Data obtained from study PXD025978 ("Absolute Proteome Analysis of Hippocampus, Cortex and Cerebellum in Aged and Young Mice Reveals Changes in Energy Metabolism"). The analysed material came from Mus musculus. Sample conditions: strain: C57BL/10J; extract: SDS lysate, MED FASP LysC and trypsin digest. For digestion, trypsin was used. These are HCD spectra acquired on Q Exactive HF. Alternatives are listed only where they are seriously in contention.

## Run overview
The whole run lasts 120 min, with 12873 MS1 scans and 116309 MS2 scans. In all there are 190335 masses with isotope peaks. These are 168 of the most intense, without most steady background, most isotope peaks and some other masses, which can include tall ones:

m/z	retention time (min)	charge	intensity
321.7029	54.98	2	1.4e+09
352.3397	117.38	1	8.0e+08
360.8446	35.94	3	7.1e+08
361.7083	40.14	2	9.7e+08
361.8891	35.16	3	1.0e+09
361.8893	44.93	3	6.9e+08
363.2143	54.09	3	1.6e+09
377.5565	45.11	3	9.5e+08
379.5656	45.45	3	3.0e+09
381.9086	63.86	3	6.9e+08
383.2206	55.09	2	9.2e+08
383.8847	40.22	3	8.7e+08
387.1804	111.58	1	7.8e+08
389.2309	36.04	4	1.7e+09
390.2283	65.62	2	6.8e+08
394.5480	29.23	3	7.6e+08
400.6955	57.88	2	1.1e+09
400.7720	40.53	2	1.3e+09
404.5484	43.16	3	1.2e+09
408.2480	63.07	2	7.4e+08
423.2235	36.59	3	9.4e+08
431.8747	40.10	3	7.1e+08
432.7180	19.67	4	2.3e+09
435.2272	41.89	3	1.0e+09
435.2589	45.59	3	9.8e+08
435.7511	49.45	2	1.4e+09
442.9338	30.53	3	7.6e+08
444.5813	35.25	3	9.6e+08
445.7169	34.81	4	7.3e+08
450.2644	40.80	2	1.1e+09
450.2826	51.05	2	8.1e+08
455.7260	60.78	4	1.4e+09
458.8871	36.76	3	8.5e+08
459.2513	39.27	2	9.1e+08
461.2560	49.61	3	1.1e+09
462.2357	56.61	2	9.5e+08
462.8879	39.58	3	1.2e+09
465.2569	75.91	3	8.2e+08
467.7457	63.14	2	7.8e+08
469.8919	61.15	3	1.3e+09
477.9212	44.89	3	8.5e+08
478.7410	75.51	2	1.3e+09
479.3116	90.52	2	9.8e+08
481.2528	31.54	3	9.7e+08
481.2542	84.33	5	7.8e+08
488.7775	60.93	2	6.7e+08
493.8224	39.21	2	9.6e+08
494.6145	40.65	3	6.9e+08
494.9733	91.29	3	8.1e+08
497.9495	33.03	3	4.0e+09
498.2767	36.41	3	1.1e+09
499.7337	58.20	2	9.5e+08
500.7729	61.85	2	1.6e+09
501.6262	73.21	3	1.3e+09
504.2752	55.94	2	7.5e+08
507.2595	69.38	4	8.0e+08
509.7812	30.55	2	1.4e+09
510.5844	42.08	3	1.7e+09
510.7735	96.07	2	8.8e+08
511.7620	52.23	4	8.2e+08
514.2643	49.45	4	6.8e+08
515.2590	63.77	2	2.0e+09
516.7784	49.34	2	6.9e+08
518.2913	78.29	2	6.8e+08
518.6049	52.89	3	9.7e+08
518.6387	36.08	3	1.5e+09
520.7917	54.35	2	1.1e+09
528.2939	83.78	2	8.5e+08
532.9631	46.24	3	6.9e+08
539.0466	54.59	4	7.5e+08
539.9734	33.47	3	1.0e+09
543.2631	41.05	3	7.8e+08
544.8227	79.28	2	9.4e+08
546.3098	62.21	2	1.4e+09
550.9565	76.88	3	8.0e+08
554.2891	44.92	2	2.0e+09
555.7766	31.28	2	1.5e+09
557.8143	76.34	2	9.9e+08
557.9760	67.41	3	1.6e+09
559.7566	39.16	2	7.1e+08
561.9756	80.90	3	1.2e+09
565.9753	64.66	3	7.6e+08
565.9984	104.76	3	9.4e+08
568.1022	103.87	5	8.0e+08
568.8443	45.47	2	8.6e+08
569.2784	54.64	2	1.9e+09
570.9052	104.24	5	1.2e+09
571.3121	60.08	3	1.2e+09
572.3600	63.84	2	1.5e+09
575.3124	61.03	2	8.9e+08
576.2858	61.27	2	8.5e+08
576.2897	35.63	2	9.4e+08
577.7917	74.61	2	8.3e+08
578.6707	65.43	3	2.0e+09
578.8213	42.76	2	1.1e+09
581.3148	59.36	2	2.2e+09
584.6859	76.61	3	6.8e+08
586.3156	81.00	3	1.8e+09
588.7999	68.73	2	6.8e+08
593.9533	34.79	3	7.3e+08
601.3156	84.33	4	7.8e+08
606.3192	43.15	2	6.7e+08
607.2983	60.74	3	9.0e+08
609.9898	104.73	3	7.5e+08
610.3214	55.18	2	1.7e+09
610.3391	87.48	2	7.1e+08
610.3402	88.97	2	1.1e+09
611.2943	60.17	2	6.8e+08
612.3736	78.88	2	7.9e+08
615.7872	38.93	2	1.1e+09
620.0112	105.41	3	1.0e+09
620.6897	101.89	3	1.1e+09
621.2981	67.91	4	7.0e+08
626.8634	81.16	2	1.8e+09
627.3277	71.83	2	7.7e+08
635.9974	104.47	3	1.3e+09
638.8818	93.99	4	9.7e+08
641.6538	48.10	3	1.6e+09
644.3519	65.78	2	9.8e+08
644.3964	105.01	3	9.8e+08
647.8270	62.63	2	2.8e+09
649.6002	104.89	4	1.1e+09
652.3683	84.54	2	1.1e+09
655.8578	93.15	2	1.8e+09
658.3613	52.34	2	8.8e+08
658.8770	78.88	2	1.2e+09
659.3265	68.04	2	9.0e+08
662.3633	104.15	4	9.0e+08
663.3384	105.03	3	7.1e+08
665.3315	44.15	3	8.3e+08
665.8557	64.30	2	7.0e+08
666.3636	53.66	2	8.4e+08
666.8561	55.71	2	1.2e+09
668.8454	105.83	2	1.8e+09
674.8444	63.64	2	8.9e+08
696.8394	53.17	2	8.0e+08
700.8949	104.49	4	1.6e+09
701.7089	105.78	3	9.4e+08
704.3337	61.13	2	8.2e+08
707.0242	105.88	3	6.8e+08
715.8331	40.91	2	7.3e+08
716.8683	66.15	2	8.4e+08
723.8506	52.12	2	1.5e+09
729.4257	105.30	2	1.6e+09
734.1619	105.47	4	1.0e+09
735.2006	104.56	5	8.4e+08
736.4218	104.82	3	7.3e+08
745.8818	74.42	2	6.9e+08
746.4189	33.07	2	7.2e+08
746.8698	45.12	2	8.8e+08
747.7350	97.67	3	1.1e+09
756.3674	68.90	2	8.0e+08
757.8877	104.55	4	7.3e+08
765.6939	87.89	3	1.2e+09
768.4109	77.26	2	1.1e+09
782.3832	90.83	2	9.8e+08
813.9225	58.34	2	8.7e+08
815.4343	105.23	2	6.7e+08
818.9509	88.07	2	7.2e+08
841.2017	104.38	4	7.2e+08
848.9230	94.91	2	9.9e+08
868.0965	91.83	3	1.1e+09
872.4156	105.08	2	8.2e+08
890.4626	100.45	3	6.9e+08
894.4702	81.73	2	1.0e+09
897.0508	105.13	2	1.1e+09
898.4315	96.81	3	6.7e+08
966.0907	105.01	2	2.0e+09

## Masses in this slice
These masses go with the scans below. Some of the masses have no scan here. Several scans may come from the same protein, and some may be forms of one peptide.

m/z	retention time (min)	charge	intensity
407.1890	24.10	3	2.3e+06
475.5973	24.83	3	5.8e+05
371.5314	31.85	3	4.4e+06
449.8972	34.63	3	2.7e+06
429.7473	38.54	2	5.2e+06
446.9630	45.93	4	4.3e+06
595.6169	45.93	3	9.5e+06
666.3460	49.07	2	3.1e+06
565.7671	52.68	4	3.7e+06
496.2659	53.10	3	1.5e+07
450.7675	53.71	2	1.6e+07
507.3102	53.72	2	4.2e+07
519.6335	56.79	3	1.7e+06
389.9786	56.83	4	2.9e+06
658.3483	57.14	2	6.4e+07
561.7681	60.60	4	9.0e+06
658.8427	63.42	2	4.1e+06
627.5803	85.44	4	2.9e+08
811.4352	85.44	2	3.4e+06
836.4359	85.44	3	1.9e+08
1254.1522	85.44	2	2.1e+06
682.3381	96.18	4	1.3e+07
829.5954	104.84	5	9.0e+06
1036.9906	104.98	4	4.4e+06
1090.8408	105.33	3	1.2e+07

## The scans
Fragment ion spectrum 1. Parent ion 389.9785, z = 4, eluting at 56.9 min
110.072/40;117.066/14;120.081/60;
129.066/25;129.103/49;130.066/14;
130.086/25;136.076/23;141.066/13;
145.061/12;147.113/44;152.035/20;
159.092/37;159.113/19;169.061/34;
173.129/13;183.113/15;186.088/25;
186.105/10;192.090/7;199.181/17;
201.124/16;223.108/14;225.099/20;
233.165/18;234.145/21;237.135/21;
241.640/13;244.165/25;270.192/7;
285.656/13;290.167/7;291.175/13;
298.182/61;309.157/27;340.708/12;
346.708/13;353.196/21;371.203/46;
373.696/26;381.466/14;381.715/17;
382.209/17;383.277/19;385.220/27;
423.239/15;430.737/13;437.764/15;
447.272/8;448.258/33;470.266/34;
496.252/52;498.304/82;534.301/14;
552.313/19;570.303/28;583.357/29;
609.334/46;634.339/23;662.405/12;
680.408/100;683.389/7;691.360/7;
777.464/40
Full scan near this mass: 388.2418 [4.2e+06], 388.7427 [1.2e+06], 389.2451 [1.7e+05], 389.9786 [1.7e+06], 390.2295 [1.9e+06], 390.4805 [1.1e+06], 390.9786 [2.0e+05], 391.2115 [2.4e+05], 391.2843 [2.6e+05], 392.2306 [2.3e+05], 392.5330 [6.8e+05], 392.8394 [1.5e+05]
Peptide: GQDIRIPPPLVHSK, probability 0.99
Peak annotations: 110.07 [H immonium]; 129.10 [y1-18]; 130.09 [y1-17]; 147.11 [y1]; 169.06 [b2-17]; 186.09 [b2]; 186.11 [y3^2+]; 234.15 [y2]; 285.66 [b5^2+]; 340.71 [y6^2+]; 353.20 [y3-18]; 371.20 [y3]; 381.72 [b7-18^2+]; 382.21 [b7-17^2+]; 383.28 [internal IRI]; 385.22 [internal DIR]; 430.74 [b8-17^2+]; 437.76 [y8^2+]; 447.27 [internal PLVH]; 470.27 [y4]; 498.30 [internal DIRI]; 534.30 [internal PLVHS]; 570.30 [b5]; 583.36 [y5]; 662.41 [y6-18]; 680.41 [y6]; 683.39 [b6]; 777.46 [y7]

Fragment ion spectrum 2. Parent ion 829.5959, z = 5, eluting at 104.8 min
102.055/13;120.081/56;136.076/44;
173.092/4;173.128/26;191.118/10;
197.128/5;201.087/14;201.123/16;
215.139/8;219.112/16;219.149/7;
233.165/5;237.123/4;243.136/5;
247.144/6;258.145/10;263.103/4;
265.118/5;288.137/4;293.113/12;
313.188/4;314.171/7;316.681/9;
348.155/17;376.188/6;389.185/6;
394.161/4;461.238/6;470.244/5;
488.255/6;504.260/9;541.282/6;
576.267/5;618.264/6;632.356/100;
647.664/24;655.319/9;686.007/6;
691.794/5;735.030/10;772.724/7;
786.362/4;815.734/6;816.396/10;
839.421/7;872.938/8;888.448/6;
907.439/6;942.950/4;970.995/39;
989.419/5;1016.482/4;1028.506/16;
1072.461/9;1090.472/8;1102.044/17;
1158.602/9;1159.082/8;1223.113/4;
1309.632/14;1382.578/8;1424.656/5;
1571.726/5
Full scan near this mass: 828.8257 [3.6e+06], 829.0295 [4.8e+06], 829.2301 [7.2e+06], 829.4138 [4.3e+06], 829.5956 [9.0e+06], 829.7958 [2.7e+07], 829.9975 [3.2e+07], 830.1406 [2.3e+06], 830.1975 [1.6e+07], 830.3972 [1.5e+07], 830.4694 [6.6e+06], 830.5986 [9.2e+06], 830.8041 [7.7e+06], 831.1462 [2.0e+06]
Peptide: TVGMVAGDEETYEVFAELFDPVIQERHNGYDPRTMK, probability 0.90
Peak annotations: 102.06 [E immonium]; 120.08 [F immonium]; 136.08 [Y immonium]; 173.09 [internal AE-28]; 173.13 [a2]; 191.12 [internal FA-28]; 197.13 [internal PV]; 201.09 [internal AE]; 201.12 [b2]; 215.14 [internal EL-28]; 219.11 [internal FA]; 219.15 [internal VF-28]; 237.12 [internal TY-28]; 243.14 [internal EL]; 247.14 [internal VF]; 258.15 [b3]; 263.10 [internal FD]; 265.12 [internal TY]; 288.14 [internal VGM]; 293.11 [internal YE]; 314.17 [internal AEL]; 316.68 [y5^2+]; 348.16 [internal FAE]; 376.19 [internal EVF]; 389.19 [b4]; 394.16 [internal ETY]; 461.24 [internal FAEL]; 470.24 [b5-18]; 488.26 [b5]; 541.28 [b6-18]; 632.36 [y5]; 647.66 [y16^3+]; 686.01 [y17^3+]; 735.03 [y18^3+]; 772.72 [y19^3+]; 815.73 [y20^3+]; 816.40 [y13^2+]; 839.42 [y21^3+]; 872.94 [y14^2+]; 888.45 [y22^3+]; 971.00 [y16^2+]; 989.42 [b10]; 1028.51 [y17^2+]; 1072.46 [b11-18]; 1090.47 [b11]; 1102.04 [y18^2+]; 1223.11 [y20^2+]; 1382.58 [b13]

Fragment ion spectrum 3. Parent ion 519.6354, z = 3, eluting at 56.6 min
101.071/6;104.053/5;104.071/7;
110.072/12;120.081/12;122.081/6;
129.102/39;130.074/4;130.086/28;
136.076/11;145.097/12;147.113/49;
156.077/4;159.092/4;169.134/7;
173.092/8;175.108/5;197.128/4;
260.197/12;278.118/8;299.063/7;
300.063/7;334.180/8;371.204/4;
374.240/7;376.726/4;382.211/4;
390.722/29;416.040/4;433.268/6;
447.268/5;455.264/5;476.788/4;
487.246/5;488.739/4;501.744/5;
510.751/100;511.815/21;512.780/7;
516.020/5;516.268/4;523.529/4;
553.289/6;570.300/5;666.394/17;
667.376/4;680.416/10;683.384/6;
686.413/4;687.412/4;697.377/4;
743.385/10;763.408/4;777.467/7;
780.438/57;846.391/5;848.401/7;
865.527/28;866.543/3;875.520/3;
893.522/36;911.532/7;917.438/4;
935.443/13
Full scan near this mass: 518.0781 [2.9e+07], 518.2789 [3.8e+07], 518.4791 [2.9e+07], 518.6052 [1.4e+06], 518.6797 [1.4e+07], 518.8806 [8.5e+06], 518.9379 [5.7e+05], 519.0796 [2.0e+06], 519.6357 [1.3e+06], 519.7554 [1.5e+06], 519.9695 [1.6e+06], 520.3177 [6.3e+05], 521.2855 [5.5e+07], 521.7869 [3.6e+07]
The same neutral mass as scan 1, at another charge and at about the same time. The peaks in common include that scan's b5, b6, y1, y3, y6 and y7.
Peptide: GQDIRIPPPLVHSK, probability 0.99
Peak annotations: 101.07 [Q immonium]; 110.07 [H immonium]; 129.10 [y1-18]; 130.09 [y1-17]; 147.11 [y1]; 371.20 [y3]; 382.21 [b7-17^2+]; 390.72 [b7^2+]; 447.27 [internal PLVH]; 570.30 [b5]; 680.42 [y6]; 683.38 [b6]; 686.41 [y12^2+]; 697.38 [b13-17^2+]; 763.41 [b7-17]; 777.47 [y7]; 780.44 [b7]

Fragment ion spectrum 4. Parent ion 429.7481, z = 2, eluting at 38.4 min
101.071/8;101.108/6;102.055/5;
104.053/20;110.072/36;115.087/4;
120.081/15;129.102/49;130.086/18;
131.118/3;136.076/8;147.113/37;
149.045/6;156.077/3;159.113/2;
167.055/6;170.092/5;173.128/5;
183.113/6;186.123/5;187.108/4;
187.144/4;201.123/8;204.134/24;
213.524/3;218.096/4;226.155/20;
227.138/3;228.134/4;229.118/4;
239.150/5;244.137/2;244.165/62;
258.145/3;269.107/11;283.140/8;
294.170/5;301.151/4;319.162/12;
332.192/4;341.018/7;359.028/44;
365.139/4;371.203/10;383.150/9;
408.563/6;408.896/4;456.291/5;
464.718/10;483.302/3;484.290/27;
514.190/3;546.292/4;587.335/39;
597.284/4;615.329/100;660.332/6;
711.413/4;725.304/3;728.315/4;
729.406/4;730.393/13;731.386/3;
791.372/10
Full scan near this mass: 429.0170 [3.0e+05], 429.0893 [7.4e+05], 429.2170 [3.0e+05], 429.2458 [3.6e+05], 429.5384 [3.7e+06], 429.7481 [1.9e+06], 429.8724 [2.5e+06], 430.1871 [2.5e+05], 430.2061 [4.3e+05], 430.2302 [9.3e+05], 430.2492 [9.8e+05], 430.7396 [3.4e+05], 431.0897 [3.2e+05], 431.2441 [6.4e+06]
Peptide: VRDLMPK, probability 0.90
Peak annotations: 101.11 [K immonium]; 104.05 [M immonium]; 129.10 [y1-18]; 130.09 [y1-17]; 147.11 [y1]; 226.16 [y2-18]; 227.14 [y2-17]; 239.15 [b2-17]; 244.17 [y2]; 371.20 [b3]; 456.29 [a4]; 484.29 [b4]; 587.34 [a5]; 615.33 [b5]

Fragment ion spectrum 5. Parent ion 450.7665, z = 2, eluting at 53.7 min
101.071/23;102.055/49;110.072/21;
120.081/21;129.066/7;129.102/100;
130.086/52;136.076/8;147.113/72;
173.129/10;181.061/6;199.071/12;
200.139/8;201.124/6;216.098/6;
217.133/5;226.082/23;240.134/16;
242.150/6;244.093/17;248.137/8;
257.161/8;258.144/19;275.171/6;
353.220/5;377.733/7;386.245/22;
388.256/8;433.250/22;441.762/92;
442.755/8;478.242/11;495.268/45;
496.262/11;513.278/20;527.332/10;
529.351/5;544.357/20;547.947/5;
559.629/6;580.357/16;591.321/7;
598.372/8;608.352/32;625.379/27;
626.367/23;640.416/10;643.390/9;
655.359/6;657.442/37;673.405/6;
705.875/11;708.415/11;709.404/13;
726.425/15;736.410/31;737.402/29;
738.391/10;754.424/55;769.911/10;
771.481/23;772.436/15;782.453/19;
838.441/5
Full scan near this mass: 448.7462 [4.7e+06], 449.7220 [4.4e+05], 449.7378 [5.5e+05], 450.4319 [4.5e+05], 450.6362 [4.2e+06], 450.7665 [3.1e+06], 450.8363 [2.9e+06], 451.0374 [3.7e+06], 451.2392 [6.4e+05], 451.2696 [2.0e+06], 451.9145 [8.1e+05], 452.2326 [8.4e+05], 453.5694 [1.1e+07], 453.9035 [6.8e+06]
Peptide: ENLRLQK, probability 0.90; else ENLRIQK, probability 0.05
The sequence fits with Ile and with Leu.
Peak annotations (first sequence): 101.07 [Q immonium]; 102.06 [a1]; 129.10 [y1-18]; 130.09 [y1-17]; 147.11 [y1]; 216.10 [a2]; 226.08 [b2-18]; 242.15 [internal LQ]; 244.09 [b2]; 248.14 [b4-18^2+]; 257.16 [y2-18]; 258.14 [y2-17]; 275.17 [y2]; 377.73 [y6-17^2+]; 386.25 [y6^2+]; 388.26 [y3]; 441.76 [prec-18^2+]; 495.27 [b4-18]; 513.28 [b4]; 527.33 [y4-17]; 544.36 [y4]; 598.37 [a5]; 608.35 [b5-18]; 626.37 [b5]; 640.42 [y5-17]; 657.44 [y5]; 726.43 [a6]; 736.41 [b6-18]; 754.42 [b6]; 771.48 [y6]

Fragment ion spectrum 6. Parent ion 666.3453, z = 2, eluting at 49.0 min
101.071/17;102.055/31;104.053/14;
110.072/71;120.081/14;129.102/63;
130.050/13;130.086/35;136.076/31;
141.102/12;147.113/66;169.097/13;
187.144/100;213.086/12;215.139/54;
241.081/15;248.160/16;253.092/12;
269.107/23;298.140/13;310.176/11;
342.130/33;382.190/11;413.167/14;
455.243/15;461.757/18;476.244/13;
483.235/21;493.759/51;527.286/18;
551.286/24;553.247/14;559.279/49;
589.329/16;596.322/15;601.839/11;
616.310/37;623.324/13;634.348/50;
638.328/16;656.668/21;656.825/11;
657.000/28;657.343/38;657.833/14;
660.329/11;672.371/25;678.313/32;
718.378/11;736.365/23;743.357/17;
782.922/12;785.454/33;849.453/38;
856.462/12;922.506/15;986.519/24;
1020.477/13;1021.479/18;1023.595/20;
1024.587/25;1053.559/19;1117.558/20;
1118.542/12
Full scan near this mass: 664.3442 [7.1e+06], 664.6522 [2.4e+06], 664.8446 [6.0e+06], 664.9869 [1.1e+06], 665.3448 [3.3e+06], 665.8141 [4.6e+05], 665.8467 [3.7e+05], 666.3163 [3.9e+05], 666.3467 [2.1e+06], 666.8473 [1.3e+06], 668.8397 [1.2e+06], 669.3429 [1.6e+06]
Peptide: TIMHLM[Oxidation]INNTK, probability 0.99
Peak annotations: 104.05 [M immonium]; 110.07 [H immonium]; 129.10 [y1-18]; 130.09 [y1-17]; 147.11 [y1]; 187.14 [a2]; 215.14 [b2]; 248.16 [y2]; 269.11 [internal MH]; 382.19 [internal IMH]; 455.24 [a4]; 461.76 [y8-64^2+]; 476.24 [y4]; 483.24 [b4]; 493.76 [y8^2+]; 559.28 [y9^2+]; 589.33 [y5]; 596.32 [b5]; 634.35 [prec-64^2+]; 657.34 [prec-18^2+]; 657.83 [prec-17^2+]; 672.37 [y6-64]; 736.37 [y6]; 743.36 [b6]; 785.45 [y7-64]; 849.45 [y7]; 922.51 [y8-64]; 986.52 [y8]; 1117.56 [y9]

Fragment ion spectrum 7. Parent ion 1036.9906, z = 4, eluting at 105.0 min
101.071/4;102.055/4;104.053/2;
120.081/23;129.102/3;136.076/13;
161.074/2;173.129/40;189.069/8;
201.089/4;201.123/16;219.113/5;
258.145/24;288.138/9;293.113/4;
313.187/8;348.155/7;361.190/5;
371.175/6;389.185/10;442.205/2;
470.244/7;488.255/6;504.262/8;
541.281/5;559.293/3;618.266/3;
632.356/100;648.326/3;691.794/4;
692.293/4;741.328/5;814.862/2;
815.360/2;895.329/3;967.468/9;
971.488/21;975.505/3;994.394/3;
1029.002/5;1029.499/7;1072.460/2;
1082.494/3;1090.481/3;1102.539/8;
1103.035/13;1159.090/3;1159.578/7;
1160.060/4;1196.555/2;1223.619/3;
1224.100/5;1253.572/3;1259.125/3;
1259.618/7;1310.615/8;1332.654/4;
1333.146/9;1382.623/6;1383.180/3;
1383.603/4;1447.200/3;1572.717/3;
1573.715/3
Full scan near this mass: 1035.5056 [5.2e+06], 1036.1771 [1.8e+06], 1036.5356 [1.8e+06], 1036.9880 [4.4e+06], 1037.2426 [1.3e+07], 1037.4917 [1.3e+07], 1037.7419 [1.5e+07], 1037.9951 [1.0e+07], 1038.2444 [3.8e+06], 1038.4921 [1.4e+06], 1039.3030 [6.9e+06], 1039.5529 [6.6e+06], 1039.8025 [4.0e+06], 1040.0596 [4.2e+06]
Relative to scan 2, this peptide measures about 0.99 Da heavier. Shared peaks include scan 2's b2, b3, b4, b5, b11 and y5. Shifted by that mass, divided by the ion's charge: that scan's y16^2+ to 971.49, y17^2+ to 1029.00, y18^2+ to 1102.54, y20^2+ to 1223.62.
Peptide: TVGMVAGDEETYEVFAELFDPVIQERHN[Deamidated]GYDPRTMK, probability 0.90
Peak annotations: 101.07 [Q immonium]; 102.06 [E immonium]; 104.05 [M immonium]; 120.08 [F immonium]; 129.10 [y1-18]; 136.08 [Y immonium]; 161.07 [internal GM-28]; 173.13 [a2]; 189.07 [internal GM]; 201.09 [internal AE]; 201.12 [b2]; 219.11 [internal FA]; 258.15 [b3]; 288.14 [internal VGM]; 293.11 [internal YE]; 348.16 [internal FAE]; 361.19 [y3-18]; 371.18 [b4-18]; 389.19 [b4]; 470.24 [b5-18]; 488.26 [b5]; 541.28 [b6-18]; 559.29 [b6]; 632.36 [y5]; 967.47 [y8]; 971.49 [y16^2+]; 1029.00 [y17^2+]; 1029.50 [y17^2+ M+1]; 1072.46 [b11-18]; 1082.49 [y9]; 1090.48 [b11]; 1102.54 [y18^2+]; 1103.04 [y18^2+ M+1]; 1159.09 [y19^2+]; 1223.62 [y20^2+]; 1259.13 [y21^2+]; 1259.62 [y21^2+ M+1]; 1332.65 [y22^2+]; 1333.15 [y22^2+ M+1]

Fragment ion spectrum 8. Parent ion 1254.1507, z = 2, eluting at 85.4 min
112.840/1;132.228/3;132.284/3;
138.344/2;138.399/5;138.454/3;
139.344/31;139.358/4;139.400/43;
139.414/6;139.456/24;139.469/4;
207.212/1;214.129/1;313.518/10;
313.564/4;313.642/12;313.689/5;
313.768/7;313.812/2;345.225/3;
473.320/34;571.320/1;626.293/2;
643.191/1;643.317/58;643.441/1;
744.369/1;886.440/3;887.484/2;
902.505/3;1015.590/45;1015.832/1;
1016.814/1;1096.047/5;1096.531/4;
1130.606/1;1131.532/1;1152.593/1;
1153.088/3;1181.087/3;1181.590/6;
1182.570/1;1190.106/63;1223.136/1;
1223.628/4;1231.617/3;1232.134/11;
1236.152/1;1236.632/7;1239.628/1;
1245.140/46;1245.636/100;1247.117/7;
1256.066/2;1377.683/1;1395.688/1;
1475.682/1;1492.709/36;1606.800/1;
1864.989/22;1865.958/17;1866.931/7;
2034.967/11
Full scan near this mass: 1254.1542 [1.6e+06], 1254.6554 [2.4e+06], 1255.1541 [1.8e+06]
Peptide: RGTGGVDTAATGSVFDISNLDRLGK, probability 0.99
Peak annotations: 214.13 [b2]; 473.32 [y4]; 571.32 [y5-17]; 626.29 [b7-17]; 643.32 [b7]; 744.37 [b8]; 886.44 [b10]; 902.51 [y8]; 1015.59 [y9]; 1096.05 [b22^2+]; 1130.61 [y10]; 1131.53 [b13]; 1152.59 [b23^2+]; 1153.09 [b23^2+ M+1]; 1181.09 [b24^2+]; 1181.59 [b24^2+ M+1]; 1245.14 [prec-18^2+]; 1245.64 [prec-17^2+]; 1377.68 [b15]; 1475.68 [b16-17]; 1492.71 [b16]; 1864.99 [y18]; 2034.97 [b21]

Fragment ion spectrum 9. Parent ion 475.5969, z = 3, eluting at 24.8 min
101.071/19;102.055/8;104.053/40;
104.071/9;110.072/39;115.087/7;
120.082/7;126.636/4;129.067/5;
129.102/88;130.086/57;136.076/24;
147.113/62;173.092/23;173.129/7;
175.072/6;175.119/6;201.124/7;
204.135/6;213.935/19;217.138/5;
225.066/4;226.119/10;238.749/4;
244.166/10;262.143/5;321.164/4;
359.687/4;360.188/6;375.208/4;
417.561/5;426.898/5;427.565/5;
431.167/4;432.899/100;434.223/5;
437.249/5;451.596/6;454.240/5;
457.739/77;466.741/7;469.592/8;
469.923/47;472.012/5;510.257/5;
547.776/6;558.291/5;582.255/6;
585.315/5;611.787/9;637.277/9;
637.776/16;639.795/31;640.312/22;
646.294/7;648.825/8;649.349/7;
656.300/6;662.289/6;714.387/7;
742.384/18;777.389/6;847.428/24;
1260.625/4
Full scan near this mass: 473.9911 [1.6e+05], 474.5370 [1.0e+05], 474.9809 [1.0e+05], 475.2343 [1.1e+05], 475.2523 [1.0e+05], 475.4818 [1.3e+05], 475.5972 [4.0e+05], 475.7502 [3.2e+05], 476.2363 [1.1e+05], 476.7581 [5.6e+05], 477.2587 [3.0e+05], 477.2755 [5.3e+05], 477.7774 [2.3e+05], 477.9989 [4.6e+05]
Peptide: not identified

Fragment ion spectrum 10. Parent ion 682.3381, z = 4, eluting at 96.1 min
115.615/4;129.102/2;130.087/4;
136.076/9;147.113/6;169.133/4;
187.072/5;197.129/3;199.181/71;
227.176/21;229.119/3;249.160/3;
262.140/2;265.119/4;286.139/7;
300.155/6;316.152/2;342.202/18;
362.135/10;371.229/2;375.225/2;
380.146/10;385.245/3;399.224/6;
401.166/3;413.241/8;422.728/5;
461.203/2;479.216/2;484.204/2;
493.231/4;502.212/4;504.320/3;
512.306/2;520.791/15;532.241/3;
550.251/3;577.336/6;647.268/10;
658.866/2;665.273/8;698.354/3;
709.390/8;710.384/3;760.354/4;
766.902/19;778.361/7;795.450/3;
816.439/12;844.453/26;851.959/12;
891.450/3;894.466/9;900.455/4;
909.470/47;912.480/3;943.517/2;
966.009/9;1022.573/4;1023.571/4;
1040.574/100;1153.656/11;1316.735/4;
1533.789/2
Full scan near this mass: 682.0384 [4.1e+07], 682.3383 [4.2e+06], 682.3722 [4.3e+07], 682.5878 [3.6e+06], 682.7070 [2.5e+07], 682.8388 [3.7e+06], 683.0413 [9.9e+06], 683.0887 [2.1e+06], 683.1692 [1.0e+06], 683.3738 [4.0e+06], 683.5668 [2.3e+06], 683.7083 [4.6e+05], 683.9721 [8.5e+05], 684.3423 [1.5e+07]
Peptide: TTPTGWTLDQCIQTGVDNPGHPFIK, probability 0.60; else anything else, probability 0.40
Peak annotations: 129.10 [y1-18]; 130.09 [y1-17]; 147.11 [y1]; 300.16 [b3]; 504.32 [y4]; 795.45 [y7]

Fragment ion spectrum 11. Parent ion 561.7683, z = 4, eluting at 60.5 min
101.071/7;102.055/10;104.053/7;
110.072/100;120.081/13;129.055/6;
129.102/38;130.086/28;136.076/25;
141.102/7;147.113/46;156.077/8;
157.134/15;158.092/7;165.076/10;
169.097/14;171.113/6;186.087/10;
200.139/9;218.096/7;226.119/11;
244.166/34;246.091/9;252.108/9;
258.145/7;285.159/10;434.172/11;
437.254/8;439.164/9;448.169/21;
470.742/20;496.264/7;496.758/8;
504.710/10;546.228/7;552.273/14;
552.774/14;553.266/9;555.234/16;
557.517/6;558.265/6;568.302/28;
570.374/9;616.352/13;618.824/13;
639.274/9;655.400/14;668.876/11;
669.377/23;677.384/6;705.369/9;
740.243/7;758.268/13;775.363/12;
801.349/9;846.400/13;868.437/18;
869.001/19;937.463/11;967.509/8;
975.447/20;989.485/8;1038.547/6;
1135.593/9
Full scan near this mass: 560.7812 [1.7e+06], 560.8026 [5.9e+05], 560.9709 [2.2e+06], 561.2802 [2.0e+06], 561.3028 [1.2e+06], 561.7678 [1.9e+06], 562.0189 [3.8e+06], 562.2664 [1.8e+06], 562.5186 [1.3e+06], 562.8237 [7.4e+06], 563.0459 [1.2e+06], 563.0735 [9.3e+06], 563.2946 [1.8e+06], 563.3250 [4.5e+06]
Peptide: HNNCMASHLTPAVYARLCDK, probability 0.99
Peak annotations: 104.05 [M immonium]; 110.07 [H immonium]; 129.10 [y1-18]; 130.09 [y1-17]; 136.08 [Y immonium]; 141.10 [internal PA-28]; 147.11 [y1]; 169.10 [internal PA]; 171.11 [internal AV]; 252.11 [b2]; 439.16 [b8-18^2+]; 448.17 [b8^2+]; 496.26 [y13^3+]; 504.71 [b9^2+]; 546.23 [b10-18^2+]; 555.23 [b10^2+]; 557.52 [prec-17^4+]; 568.30 [y10^2+]; 618.82 [y11^2+]; 639.27 [b12^2+]; 705.37 [y6]; 758.27 [b7]; 868.44 [y7]; 967.51 [y8]; 1038.55 [y9]; 1135.59 [y10]

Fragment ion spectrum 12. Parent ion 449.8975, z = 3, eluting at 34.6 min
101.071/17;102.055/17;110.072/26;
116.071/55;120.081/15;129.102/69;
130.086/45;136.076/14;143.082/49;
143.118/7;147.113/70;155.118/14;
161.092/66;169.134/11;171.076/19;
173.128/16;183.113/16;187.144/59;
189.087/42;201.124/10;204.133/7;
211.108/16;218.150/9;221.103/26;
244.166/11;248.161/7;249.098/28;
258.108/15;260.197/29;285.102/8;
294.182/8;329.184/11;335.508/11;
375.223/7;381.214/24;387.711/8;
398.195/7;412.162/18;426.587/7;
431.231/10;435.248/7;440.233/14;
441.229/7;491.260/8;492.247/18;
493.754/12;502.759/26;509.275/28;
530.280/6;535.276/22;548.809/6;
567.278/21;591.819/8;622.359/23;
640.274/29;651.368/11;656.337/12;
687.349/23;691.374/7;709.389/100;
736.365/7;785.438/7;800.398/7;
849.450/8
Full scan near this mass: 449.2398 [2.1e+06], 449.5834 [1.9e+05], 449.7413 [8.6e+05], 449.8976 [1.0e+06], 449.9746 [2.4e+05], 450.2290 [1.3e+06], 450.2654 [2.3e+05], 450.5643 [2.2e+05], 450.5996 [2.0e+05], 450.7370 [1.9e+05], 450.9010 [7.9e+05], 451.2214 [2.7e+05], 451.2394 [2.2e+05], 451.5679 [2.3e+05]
Compared with scan 6, the neutral mass is about 15.99 Da heavier. The peaks in common include scan 6's y1, y2, y6, y7 and y8^2+. Shifted by that mass, divided by the ion's charge: scan 6's y9^2+ to 567.28.
Peptide: TIM[Oxidation]HLM[Oxidation]INNTK, probability 0.99
Peak annotations: 110.07 [H immonium]; 116.07 [y2-17^2+]; 129.10 [y1-18]; 130.09 [y1-17]; 147.11 [y1]; 187.14 [a2]; 248.16 [y2]; 493.75 [y8^2+]; 535.28 [y9-64^2+]; 567.28 [y9^2+]; 736.37 [y6]; 849.45 [y7]

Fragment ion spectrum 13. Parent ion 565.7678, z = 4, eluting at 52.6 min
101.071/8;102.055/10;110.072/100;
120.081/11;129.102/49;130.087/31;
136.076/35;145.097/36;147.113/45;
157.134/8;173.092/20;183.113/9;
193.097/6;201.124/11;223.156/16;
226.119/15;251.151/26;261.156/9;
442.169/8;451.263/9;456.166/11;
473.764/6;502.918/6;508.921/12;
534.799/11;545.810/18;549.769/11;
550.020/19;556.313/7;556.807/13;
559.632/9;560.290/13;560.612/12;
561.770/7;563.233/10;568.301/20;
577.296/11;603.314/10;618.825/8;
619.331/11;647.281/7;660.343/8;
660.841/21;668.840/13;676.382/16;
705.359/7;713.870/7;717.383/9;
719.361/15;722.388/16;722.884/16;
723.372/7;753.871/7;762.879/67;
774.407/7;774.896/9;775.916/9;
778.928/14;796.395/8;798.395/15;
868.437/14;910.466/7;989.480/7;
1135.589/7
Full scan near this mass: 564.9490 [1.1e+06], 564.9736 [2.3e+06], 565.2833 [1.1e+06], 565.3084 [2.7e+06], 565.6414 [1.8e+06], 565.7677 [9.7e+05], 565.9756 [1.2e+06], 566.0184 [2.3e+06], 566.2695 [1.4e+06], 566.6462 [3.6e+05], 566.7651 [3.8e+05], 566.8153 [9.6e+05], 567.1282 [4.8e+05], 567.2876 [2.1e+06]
Against scan 11, the neutral mass is about 16.00 Da heavier. Shared peaks include that scan's y1, y7, y10, y10^2+ and y11^2+. Shifted by that mass, divided by the ion's charge: scan 11's b8^2+ to 456.17, b10^2+ to 563.23, b12^2+ to 647.28.
Peptide: HNNCM[Oxidation]ASHLTPAVYARLCDK, probability 0.90
Peak annotations: 110.07 [H immonium]; 129.10 [y1-18]; 130.09 [y1-17]; 136.08 [Y immonium]; 147.11 [y1]; 456.17 [b8^2+]; 549.77 [prec-64^4+]; 550.02 [prec-64^4+ M+1]; 563.23 [b10^2+]; 568.30 [y10^2+]; 618.83 [y11^2+]; 619.33 [y11^2+ M+1]; 647.28 [b12^2+]; 868.44 [y7]; 1135.59 [y10]

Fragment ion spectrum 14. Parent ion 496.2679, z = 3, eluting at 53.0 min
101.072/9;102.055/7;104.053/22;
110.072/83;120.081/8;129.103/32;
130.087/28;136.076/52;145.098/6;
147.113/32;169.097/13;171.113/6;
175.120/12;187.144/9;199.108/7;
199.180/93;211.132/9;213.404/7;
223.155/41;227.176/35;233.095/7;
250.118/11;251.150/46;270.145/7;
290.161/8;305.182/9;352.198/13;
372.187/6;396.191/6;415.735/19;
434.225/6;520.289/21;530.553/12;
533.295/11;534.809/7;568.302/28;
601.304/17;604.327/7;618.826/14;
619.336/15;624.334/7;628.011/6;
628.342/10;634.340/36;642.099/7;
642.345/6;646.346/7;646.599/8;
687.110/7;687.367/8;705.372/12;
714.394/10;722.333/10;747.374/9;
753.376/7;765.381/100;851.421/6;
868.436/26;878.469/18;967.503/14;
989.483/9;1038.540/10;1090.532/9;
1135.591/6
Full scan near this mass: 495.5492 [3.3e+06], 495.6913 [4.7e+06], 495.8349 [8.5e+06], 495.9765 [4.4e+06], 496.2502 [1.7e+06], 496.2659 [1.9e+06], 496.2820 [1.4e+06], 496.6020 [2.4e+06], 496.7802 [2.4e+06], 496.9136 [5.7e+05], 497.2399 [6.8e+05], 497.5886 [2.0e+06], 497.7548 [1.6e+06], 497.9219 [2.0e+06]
Compared with scan 11, the neutral mass is about 757.26 Da lighter. Recurring here: scan 11's y1, y6, y7, y8, y9, y10, y10^2+ and y11^2+.
Peptide: HLTPAVYARLCDK, probability 0.98
Peak annotations: 110.07 [H immonium]; 129.10 [y1-18]; 130.09 [y1-17]; 136.08 [Y immonium]; 147.11 [y1]; 169.10 [internal PA]; 171.11 [internal AV]; 199.11 [internal TP]; 223.16 [a2]; 251.15 [b2]; 270.15 [internal TPA]; 352.20 [b3]; 520.29 [b5]; 568.30 [y10^2+]; 604.33 [b11-18^2+]; 618.83 [y11^2+]; 634.34 [y5]; 687.37 [y6-18]; 705.37 [y6]; 868.44 [y7]; 967.50 [y8]; 1038.54 [y9]; 1135.59 [y10]

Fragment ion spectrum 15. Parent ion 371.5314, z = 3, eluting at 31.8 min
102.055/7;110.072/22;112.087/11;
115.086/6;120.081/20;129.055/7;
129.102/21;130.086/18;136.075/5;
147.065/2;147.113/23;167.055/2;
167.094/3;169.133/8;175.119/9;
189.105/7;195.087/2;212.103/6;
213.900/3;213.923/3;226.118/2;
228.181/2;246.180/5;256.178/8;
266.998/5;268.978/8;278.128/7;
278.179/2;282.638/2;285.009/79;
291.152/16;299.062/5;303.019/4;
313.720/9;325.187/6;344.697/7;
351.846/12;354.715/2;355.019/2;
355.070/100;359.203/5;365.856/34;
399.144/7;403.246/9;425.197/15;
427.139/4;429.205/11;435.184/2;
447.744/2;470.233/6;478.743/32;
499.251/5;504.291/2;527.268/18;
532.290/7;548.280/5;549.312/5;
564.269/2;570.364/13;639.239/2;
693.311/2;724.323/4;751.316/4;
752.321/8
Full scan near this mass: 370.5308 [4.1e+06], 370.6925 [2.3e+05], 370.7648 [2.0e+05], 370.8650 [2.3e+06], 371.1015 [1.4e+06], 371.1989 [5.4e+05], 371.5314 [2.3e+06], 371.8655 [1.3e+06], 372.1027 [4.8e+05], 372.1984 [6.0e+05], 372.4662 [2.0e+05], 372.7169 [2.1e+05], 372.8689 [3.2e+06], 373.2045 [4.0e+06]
Peptide: RVFERFCR, probability 0.99
Peak annotations: 102.06 [E immonium]; 112.09 [R-17 immonium]; 120.08 [b2-17^2+]; 175.12 [y1]; 228.18 [a2]; 256.18 [b2]; 278.13 [y2]; 282.64 [y4-17^2+]; 291.15 [y4^2+]; 344.70 [b5^2+]; 365.86 [prec-17^3+]; 403.25 [b3]; 425.20 [y3]; 429.21 [y6^2+]; 470.23 [y7-17^2+]; 478.74 [y7^2+]; 504.29 [a4]; 532.29 [b4]; 564.27 [y4-17]; 693.31 [y5-17]

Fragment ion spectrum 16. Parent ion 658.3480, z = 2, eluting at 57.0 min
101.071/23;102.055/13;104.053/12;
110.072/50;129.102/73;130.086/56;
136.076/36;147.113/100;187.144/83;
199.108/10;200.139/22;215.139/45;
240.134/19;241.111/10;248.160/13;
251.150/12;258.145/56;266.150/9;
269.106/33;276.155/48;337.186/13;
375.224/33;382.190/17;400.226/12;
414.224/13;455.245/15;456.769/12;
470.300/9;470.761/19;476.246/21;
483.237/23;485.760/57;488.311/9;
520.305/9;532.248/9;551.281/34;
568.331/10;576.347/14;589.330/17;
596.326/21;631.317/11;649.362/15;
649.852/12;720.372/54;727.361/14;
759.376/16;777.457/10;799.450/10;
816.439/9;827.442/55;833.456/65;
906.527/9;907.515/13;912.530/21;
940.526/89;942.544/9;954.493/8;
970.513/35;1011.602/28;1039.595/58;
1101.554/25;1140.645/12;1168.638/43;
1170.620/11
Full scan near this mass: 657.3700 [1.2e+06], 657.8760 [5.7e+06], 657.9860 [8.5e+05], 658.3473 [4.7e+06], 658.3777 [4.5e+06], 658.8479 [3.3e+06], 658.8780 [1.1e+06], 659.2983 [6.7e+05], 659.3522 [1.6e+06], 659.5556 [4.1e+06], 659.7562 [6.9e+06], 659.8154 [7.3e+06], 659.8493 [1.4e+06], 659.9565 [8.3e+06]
Against scan 6, the neutral mass is about 15.99 Da lighter. Recurring here: scan 6's b2, b4, b5, y1, y2, y4 and y5. Shifted by that mass, divided by the ion's charge: scan 6's b6 to 727.36, y6 to 720.37, y7 to 833.46, y8 to 970.51, y8^2+ to 485.76.
Peptide: TIMHLMINNTK, probability 0.99
Peak annotations: 104.05 [M immonium]; 110.07 [H immonium]; 129.10 [y1-18]; 130.09 [y1-17]; 147.11 [y1]; 187.14 [a2]; 215.14 [b2]; 241.11 [internal MH-28]; 248.16 [y2]; 251.15 [internal HL]; 269.11 [internal MH]; 382.19 [internal IMH]; 455.25 [a4]; 476.25 [y4]; 483.24 [b4]; 485.76 [y8^2+]; 551.28 [y9^2+]; 568.33 [a5]; 589.33 [y5]; 596.33 [b5]; 720.37 [y6]; 727.36 [b6]; 833.46 [y7]; 954.49 [b8]; 970.51 [y8]; 1101.55 [y9]

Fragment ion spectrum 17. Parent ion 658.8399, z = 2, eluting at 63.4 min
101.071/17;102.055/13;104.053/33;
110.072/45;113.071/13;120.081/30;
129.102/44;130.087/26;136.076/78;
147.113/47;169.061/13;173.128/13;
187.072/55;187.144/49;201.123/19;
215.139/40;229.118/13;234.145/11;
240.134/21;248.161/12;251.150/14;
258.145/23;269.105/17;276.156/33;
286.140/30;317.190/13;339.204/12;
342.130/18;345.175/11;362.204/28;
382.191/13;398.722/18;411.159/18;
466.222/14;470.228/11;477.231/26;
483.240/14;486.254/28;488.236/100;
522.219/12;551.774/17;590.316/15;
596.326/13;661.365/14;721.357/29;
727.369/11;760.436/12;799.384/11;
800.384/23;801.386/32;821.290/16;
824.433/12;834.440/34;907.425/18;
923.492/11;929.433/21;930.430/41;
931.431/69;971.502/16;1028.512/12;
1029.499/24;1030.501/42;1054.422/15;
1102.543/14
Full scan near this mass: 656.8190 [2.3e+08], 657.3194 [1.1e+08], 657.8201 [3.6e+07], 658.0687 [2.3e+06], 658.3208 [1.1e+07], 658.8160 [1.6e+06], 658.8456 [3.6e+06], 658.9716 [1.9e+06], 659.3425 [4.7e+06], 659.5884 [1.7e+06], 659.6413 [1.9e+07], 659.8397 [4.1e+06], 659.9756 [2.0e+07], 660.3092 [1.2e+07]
Against scan 16, this peptide measures about 0.98 Da heavier. Shared peaks include that scan's b2, b4, b5, b6, y1 and y2. Moved by the same mass: that scan's y4 to 477.23, y5 to 590.32, y6 to 721.36, y7 to 834.44, y8 to 971.50.
Peptide: TIMHLMIN[Deamidated]NTK, probability 0.98
Peak annotations: 104.05 [M immonium]; 110.07 [H immonium]; 129.10 [y1-18]; 130.09 [y1-17]; 147.11 [y1]; 187.14 [a2]; 215.14 [b2]; 248.16 [y2]; 345.18 [y3-17]; 362.20 [y3]; 382.19 [internal IMH]; 477.23 [y4]; 483.24 [b4]; 486.25 [y8^2+]; 551.77 [y9^2+]; 590.32 [y5]; 596.33 [b5]; 721.36 [y6]; 727.37 [b6]; 834.44 [y7]; 971.50 [y8]; 1102.54 [y9]

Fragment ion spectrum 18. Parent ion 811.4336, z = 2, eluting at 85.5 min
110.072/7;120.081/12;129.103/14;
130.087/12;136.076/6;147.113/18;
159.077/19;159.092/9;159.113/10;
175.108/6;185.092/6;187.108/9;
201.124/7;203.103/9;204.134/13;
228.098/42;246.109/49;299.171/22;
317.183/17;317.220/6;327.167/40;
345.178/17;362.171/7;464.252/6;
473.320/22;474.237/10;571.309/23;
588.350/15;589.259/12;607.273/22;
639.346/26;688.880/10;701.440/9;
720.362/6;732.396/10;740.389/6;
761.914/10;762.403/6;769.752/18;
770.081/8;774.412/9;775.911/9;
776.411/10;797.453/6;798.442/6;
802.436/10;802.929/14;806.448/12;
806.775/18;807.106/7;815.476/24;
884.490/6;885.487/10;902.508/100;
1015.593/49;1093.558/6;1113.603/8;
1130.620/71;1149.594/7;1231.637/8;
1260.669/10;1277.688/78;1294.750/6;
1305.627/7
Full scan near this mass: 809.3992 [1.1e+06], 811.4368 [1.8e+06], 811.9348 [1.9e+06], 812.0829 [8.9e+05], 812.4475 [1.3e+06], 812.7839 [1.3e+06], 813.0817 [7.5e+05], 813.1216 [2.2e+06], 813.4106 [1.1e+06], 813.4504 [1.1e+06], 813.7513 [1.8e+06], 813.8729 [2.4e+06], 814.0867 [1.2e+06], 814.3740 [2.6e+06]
Relative to scan 8, the neutral mass is about 885.43 Da lighter. The two peak together, so the shorter may have broken off the longer in the ion source. The peaks in common include scan 8's y4, y8, y9 and y10. Moved by the same mass: scan 8's b16 to 607.27 (b6 here).
Peptide: TGSVFDISNLDRLGK, probability 0.99
Peak annotations: 120.08 [F immonium]; 129.10 [y1-18]; 130.09 [y1-17]; 147.11 [y1]; 159.08 [b2]; 187.11 [y2-17]; 201.12 [internal IS]; 204.13 [y2]; 228.10 [b3-18]; 246.11 [b3]; 317.18 [a4]; 317.22 [y3]; 327.17 [b4-18]; 345.18 [b4]; 362.17 [internal VFD]; 473.32 [y4]; 474.24 [b5-18]; 588.35 [y5]; 589.26 [b6-18]; 607.27 [b6]; 639.35 [y11^2+]; 688.88 [y12^2+]; 701.44 [y6]; 720.36 [b7]; 732.40 [y13^2+]; 798.44 [y7-17]; 802.44 [prec-18^2+]; 802.93 [prec-17^2+]; 815.48 [y7]; 884.49 [y8-18]; 885.49 [y8-17]; 902.51 [y8]; 1015.59 [y9]; 1113.60 [y10-17]; 1130.62 [y10]; 1260.67 [y11-17]; 1277.69 [y11]

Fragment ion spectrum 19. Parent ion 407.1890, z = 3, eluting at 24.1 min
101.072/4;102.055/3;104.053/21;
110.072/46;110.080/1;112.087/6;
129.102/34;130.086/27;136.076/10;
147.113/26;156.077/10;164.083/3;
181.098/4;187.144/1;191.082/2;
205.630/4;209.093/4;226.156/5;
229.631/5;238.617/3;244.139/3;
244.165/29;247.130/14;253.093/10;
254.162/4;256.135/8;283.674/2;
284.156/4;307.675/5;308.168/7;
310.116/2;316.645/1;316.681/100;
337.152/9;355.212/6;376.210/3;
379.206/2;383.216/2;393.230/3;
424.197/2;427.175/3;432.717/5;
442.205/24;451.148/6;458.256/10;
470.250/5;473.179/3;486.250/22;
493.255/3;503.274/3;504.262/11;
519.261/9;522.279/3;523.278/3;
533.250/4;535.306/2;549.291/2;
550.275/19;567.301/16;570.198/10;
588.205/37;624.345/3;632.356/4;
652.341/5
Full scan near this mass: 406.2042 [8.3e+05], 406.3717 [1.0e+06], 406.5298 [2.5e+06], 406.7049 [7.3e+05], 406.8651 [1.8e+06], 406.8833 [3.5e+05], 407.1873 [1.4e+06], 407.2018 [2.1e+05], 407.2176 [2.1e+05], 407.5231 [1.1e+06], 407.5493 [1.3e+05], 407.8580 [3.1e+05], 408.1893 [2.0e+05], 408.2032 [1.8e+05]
Peptide: HN[Deamidated]GYDPRTMK, probability 0.99
Peak annotations: 104.05 [M immonium]; 110.07 [H immonium]; 112.09 [R-17 immonium]; 129.10 [y1-18]; 130.09 [y1-17]; 136.08 [Y immonium]; 147.11 [y1]; 181.10 [y3-18^2+]; 253.09 [b2]; 254.16 [internal PR]; 307.68 [y5-18^2+]; 308.17 [y5-17^2+]; 310.12 [b3]; 316.68 [y5^2+]; 355.21 [internal PRT]; 379.21 [y3]; 451.15 [internal N[Deamidated]GYD]; 473.18 [b4]; 486.25 [internal PRTM]; 535.31 [y4]; 570.20 [b5-18]; 588.21 [b5]; 632.36 [y5]

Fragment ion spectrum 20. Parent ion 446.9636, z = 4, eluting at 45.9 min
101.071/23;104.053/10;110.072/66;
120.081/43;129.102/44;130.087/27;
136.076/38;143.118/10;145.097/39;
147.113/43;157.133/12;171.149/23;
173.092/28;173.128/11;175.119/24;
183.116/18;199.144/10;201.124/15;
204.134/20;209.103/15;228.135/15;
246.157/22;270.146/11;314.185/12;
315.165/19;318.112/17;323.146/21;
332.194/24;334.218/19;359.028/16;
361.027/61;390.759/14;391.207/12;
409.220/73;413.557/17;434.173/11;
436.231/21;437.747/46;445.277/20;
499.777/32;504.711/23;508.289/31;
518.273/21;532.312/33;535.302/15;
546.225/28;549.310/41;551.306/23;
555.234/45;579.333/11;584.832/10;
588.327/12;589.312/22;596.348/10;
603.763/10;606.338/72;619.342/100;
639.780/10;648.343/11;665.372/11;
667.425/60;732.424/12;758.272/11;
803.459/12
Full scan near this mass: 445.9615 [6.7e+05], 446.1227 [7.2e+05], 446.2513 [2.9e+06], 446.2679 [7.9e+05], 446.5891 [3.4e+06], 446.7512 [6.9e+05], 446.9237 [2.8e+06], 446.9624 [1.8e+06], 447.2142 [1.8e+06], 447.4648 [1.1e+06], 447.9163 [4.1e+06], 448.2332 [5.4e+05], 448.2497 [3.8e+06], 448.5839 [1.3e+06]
Compared with scan 11, this peptide measures about 459.22 Da lighter. Shared peaks include that scan's b7, b9^2+ and b10^2+. Moved by the same mass: scan 11's y6 to 246.16 (y2 here), y7 to 409.22 (y3 here), y8 to 508.29 (y4 here), y9 to 579.33 (y5 here).
Peptide: HNNCMASHLTPAVYAR, probability 0.99
Peak annotations: 104.05 [M immonium]; 110.07 [H immonium]; 136.08 [Y immonium]; 175.12 [y1]; 246.16 [y2]; 270.15 [internal TPA]; 391.21 [y3-18]; 409.22 [y3]; 504.71 [b9^2+]; 508.29 [y4]; 546.23 [b10-18^2+]; 555.23 [b10^2+]; 579.33 [y5]; 603.76 [b11^2+]; 758.27 [b7]
Probably co-isolated: QGHIVAISSIQGK (3+, m/z 446.59): 147.11 [y1]; 204.13 [y2]; 323.15 [b3]; 332.19 [y3]; 436.23 [b4]; 445.28 [y4]; 532.31 [y5]; 535.30 [b5]; 606.34 [b6]; 619.34 [y6]; 732.42 [y7]; 803.46 [y8]

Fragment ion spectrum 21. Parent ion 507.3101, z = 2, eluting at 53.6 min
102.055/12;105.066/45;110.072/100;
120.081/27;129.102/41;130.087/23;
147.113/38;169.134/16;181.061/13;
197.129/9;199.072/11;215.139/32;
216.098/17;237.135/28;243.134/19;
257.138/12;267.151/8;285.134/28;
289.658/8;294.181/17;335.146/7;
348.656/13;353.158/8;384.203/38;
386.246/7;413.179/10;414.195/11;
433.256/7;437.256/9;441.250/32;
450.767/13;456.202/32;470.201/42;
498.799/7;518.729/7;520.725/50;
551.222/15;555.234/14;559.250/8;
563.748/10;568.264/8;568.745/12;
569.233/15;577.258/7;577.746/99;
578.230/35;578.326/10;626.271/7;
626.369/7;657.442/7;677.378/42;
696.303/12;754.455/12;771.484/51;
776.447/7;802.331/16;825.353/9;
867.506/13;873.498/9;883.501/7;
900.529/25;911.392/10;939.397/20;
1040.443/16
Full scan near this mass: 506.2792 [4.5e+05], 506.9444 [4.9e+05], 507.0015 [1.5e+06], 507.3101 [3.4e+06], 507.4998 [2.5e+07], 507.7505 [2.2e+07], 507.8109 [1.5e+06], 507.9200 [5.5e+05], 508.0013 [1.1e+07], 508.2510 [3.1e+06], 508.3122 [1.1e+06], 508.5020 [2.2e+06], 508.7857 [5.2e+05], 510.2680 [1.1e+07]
Compared with scan 5, the neutral mass is about 113.09 Da heavier. The two peak together, so the shorter may have broken off the longer in the ion source. Shared peaks include that scan's y1, y5, y6 and y6^2+. Moved by the same mass: scan 5's b4 to 626.37 (b5 here), b6 to 867.51 (b7 here).
Peptide: LENLRLQK, probability 0.90; else LENLRIQK, probability 0.05
The sequence fits with Ile and with Leu.
Peak annotations (first sequence): 102.06 [E immonium]; 129.10 [y1-18]; 130.09 [y1-17]; 147.11 [y1]; 215.14 [a2]; 243.13 [b2]; 386.25 [y6^2+]; 450.77 [y7^2+]; 498.80 [prec-17^2+]; 626.37 [b5]; 657.44 [y5]; 754.46 [y6-17]; 771.48 [y6]; 867.51 [b7]; 883.50 [y7-17]; 900.53 [y7]

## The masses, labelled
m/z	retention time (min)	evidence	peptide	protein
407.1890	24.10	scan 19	HN[Deamidated]GYDPRTMK	Ckmt1
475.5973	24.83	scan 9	not assigned	-
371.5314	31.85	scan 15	RVFERFCR	Ckmt1 (or a close relative)
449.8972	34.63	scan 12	TIM[Oxidation]HLM[Oxidation]INNTK	Dnm1 (or a close relative)
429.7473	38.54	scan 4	VRDLMPK	Dnm1
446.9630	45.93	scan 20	HNNCMASHLTPAVYAR	Ckmt1
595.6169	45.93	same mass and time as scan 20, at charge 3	HNNCMASHLTPAVYAR	Ckmt1
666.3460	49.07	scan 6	TIMHLM[Oxidation]INNTK	Dnm1 (or a close relative)
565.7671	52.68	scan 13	HNNCM[Oxidation]ASHLTPAVYARLCDK	Ckmt1
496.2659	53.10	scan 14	HLTPAVYARLCDK	Ckmt1
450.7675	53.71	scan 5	ENLRLQK	Ckmt1 (or a close relative)
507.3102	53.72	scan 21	LENLRLQK	Ckmt1 (or a close relative)
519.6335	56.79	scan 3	GQDIRIPPPLVHSK	Ckmt1
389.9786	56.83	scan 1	GQDIRIPPPLVHSK	Ckmt1
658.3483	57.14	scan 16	TIMHLMINNTK	Dnm1 (or a close relative)
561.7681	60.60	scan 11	HNNCMASHLTPAVYARLCDK	Ckmt1
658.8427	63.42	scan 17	TIMHLMIN[Deamidated]NTK	Dnm1 (or a close relative)
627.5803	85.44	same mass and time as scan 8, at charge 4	RGTGGVDTAATGSVFDISNLDRLGK	Ckmt1
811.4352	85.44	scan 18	TGSVFDISNLDRLGK	Ckmt1
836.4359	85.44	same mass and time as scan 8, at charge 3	RGTGGVDTAATGSVFDISNLDRLGK	Ckmt1
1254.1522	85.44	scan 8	RGTGGVDTAATGSVFDISNLDRLGK	Ckmt1
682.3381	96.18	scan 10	TTPTGWTLDQCIQTGVDNPGHPFIK (uncertain)	Ckmt1, if the peptide is right
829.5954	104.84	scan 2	TVGMVAGDEETYEVFAELFDPVIQERHNGYDPRTMK	Ckmt1
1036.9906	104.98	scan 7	TVGMVAGDEETYEVFAELFDPVIQERHN[Deamidated]GYDPRTMK	Ckmt1
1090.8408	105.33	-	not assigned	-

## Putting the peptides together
- Scans 1, 2, 3, 5, 7, 8, 11, 13, 14, 15, 18, 19, 20 and 21: 11 peptides of Creatine kinase U-type, mitochondrial (Ckmt1, P30275). These scans cover residues 60-79, 105-140, 282-289, 346-378 and 404-417 of its 418 residues. 3 of the peptides could also come from a close relative. Scan 10 may belong here too.
- Scans 4, 6, 12, 16 and 17: 2 peptides of Dynamin-1 (Dnm1, P39053). These scans cover residues 677-694 of its 867 residues. 1 of the peptides could also come from a close relative.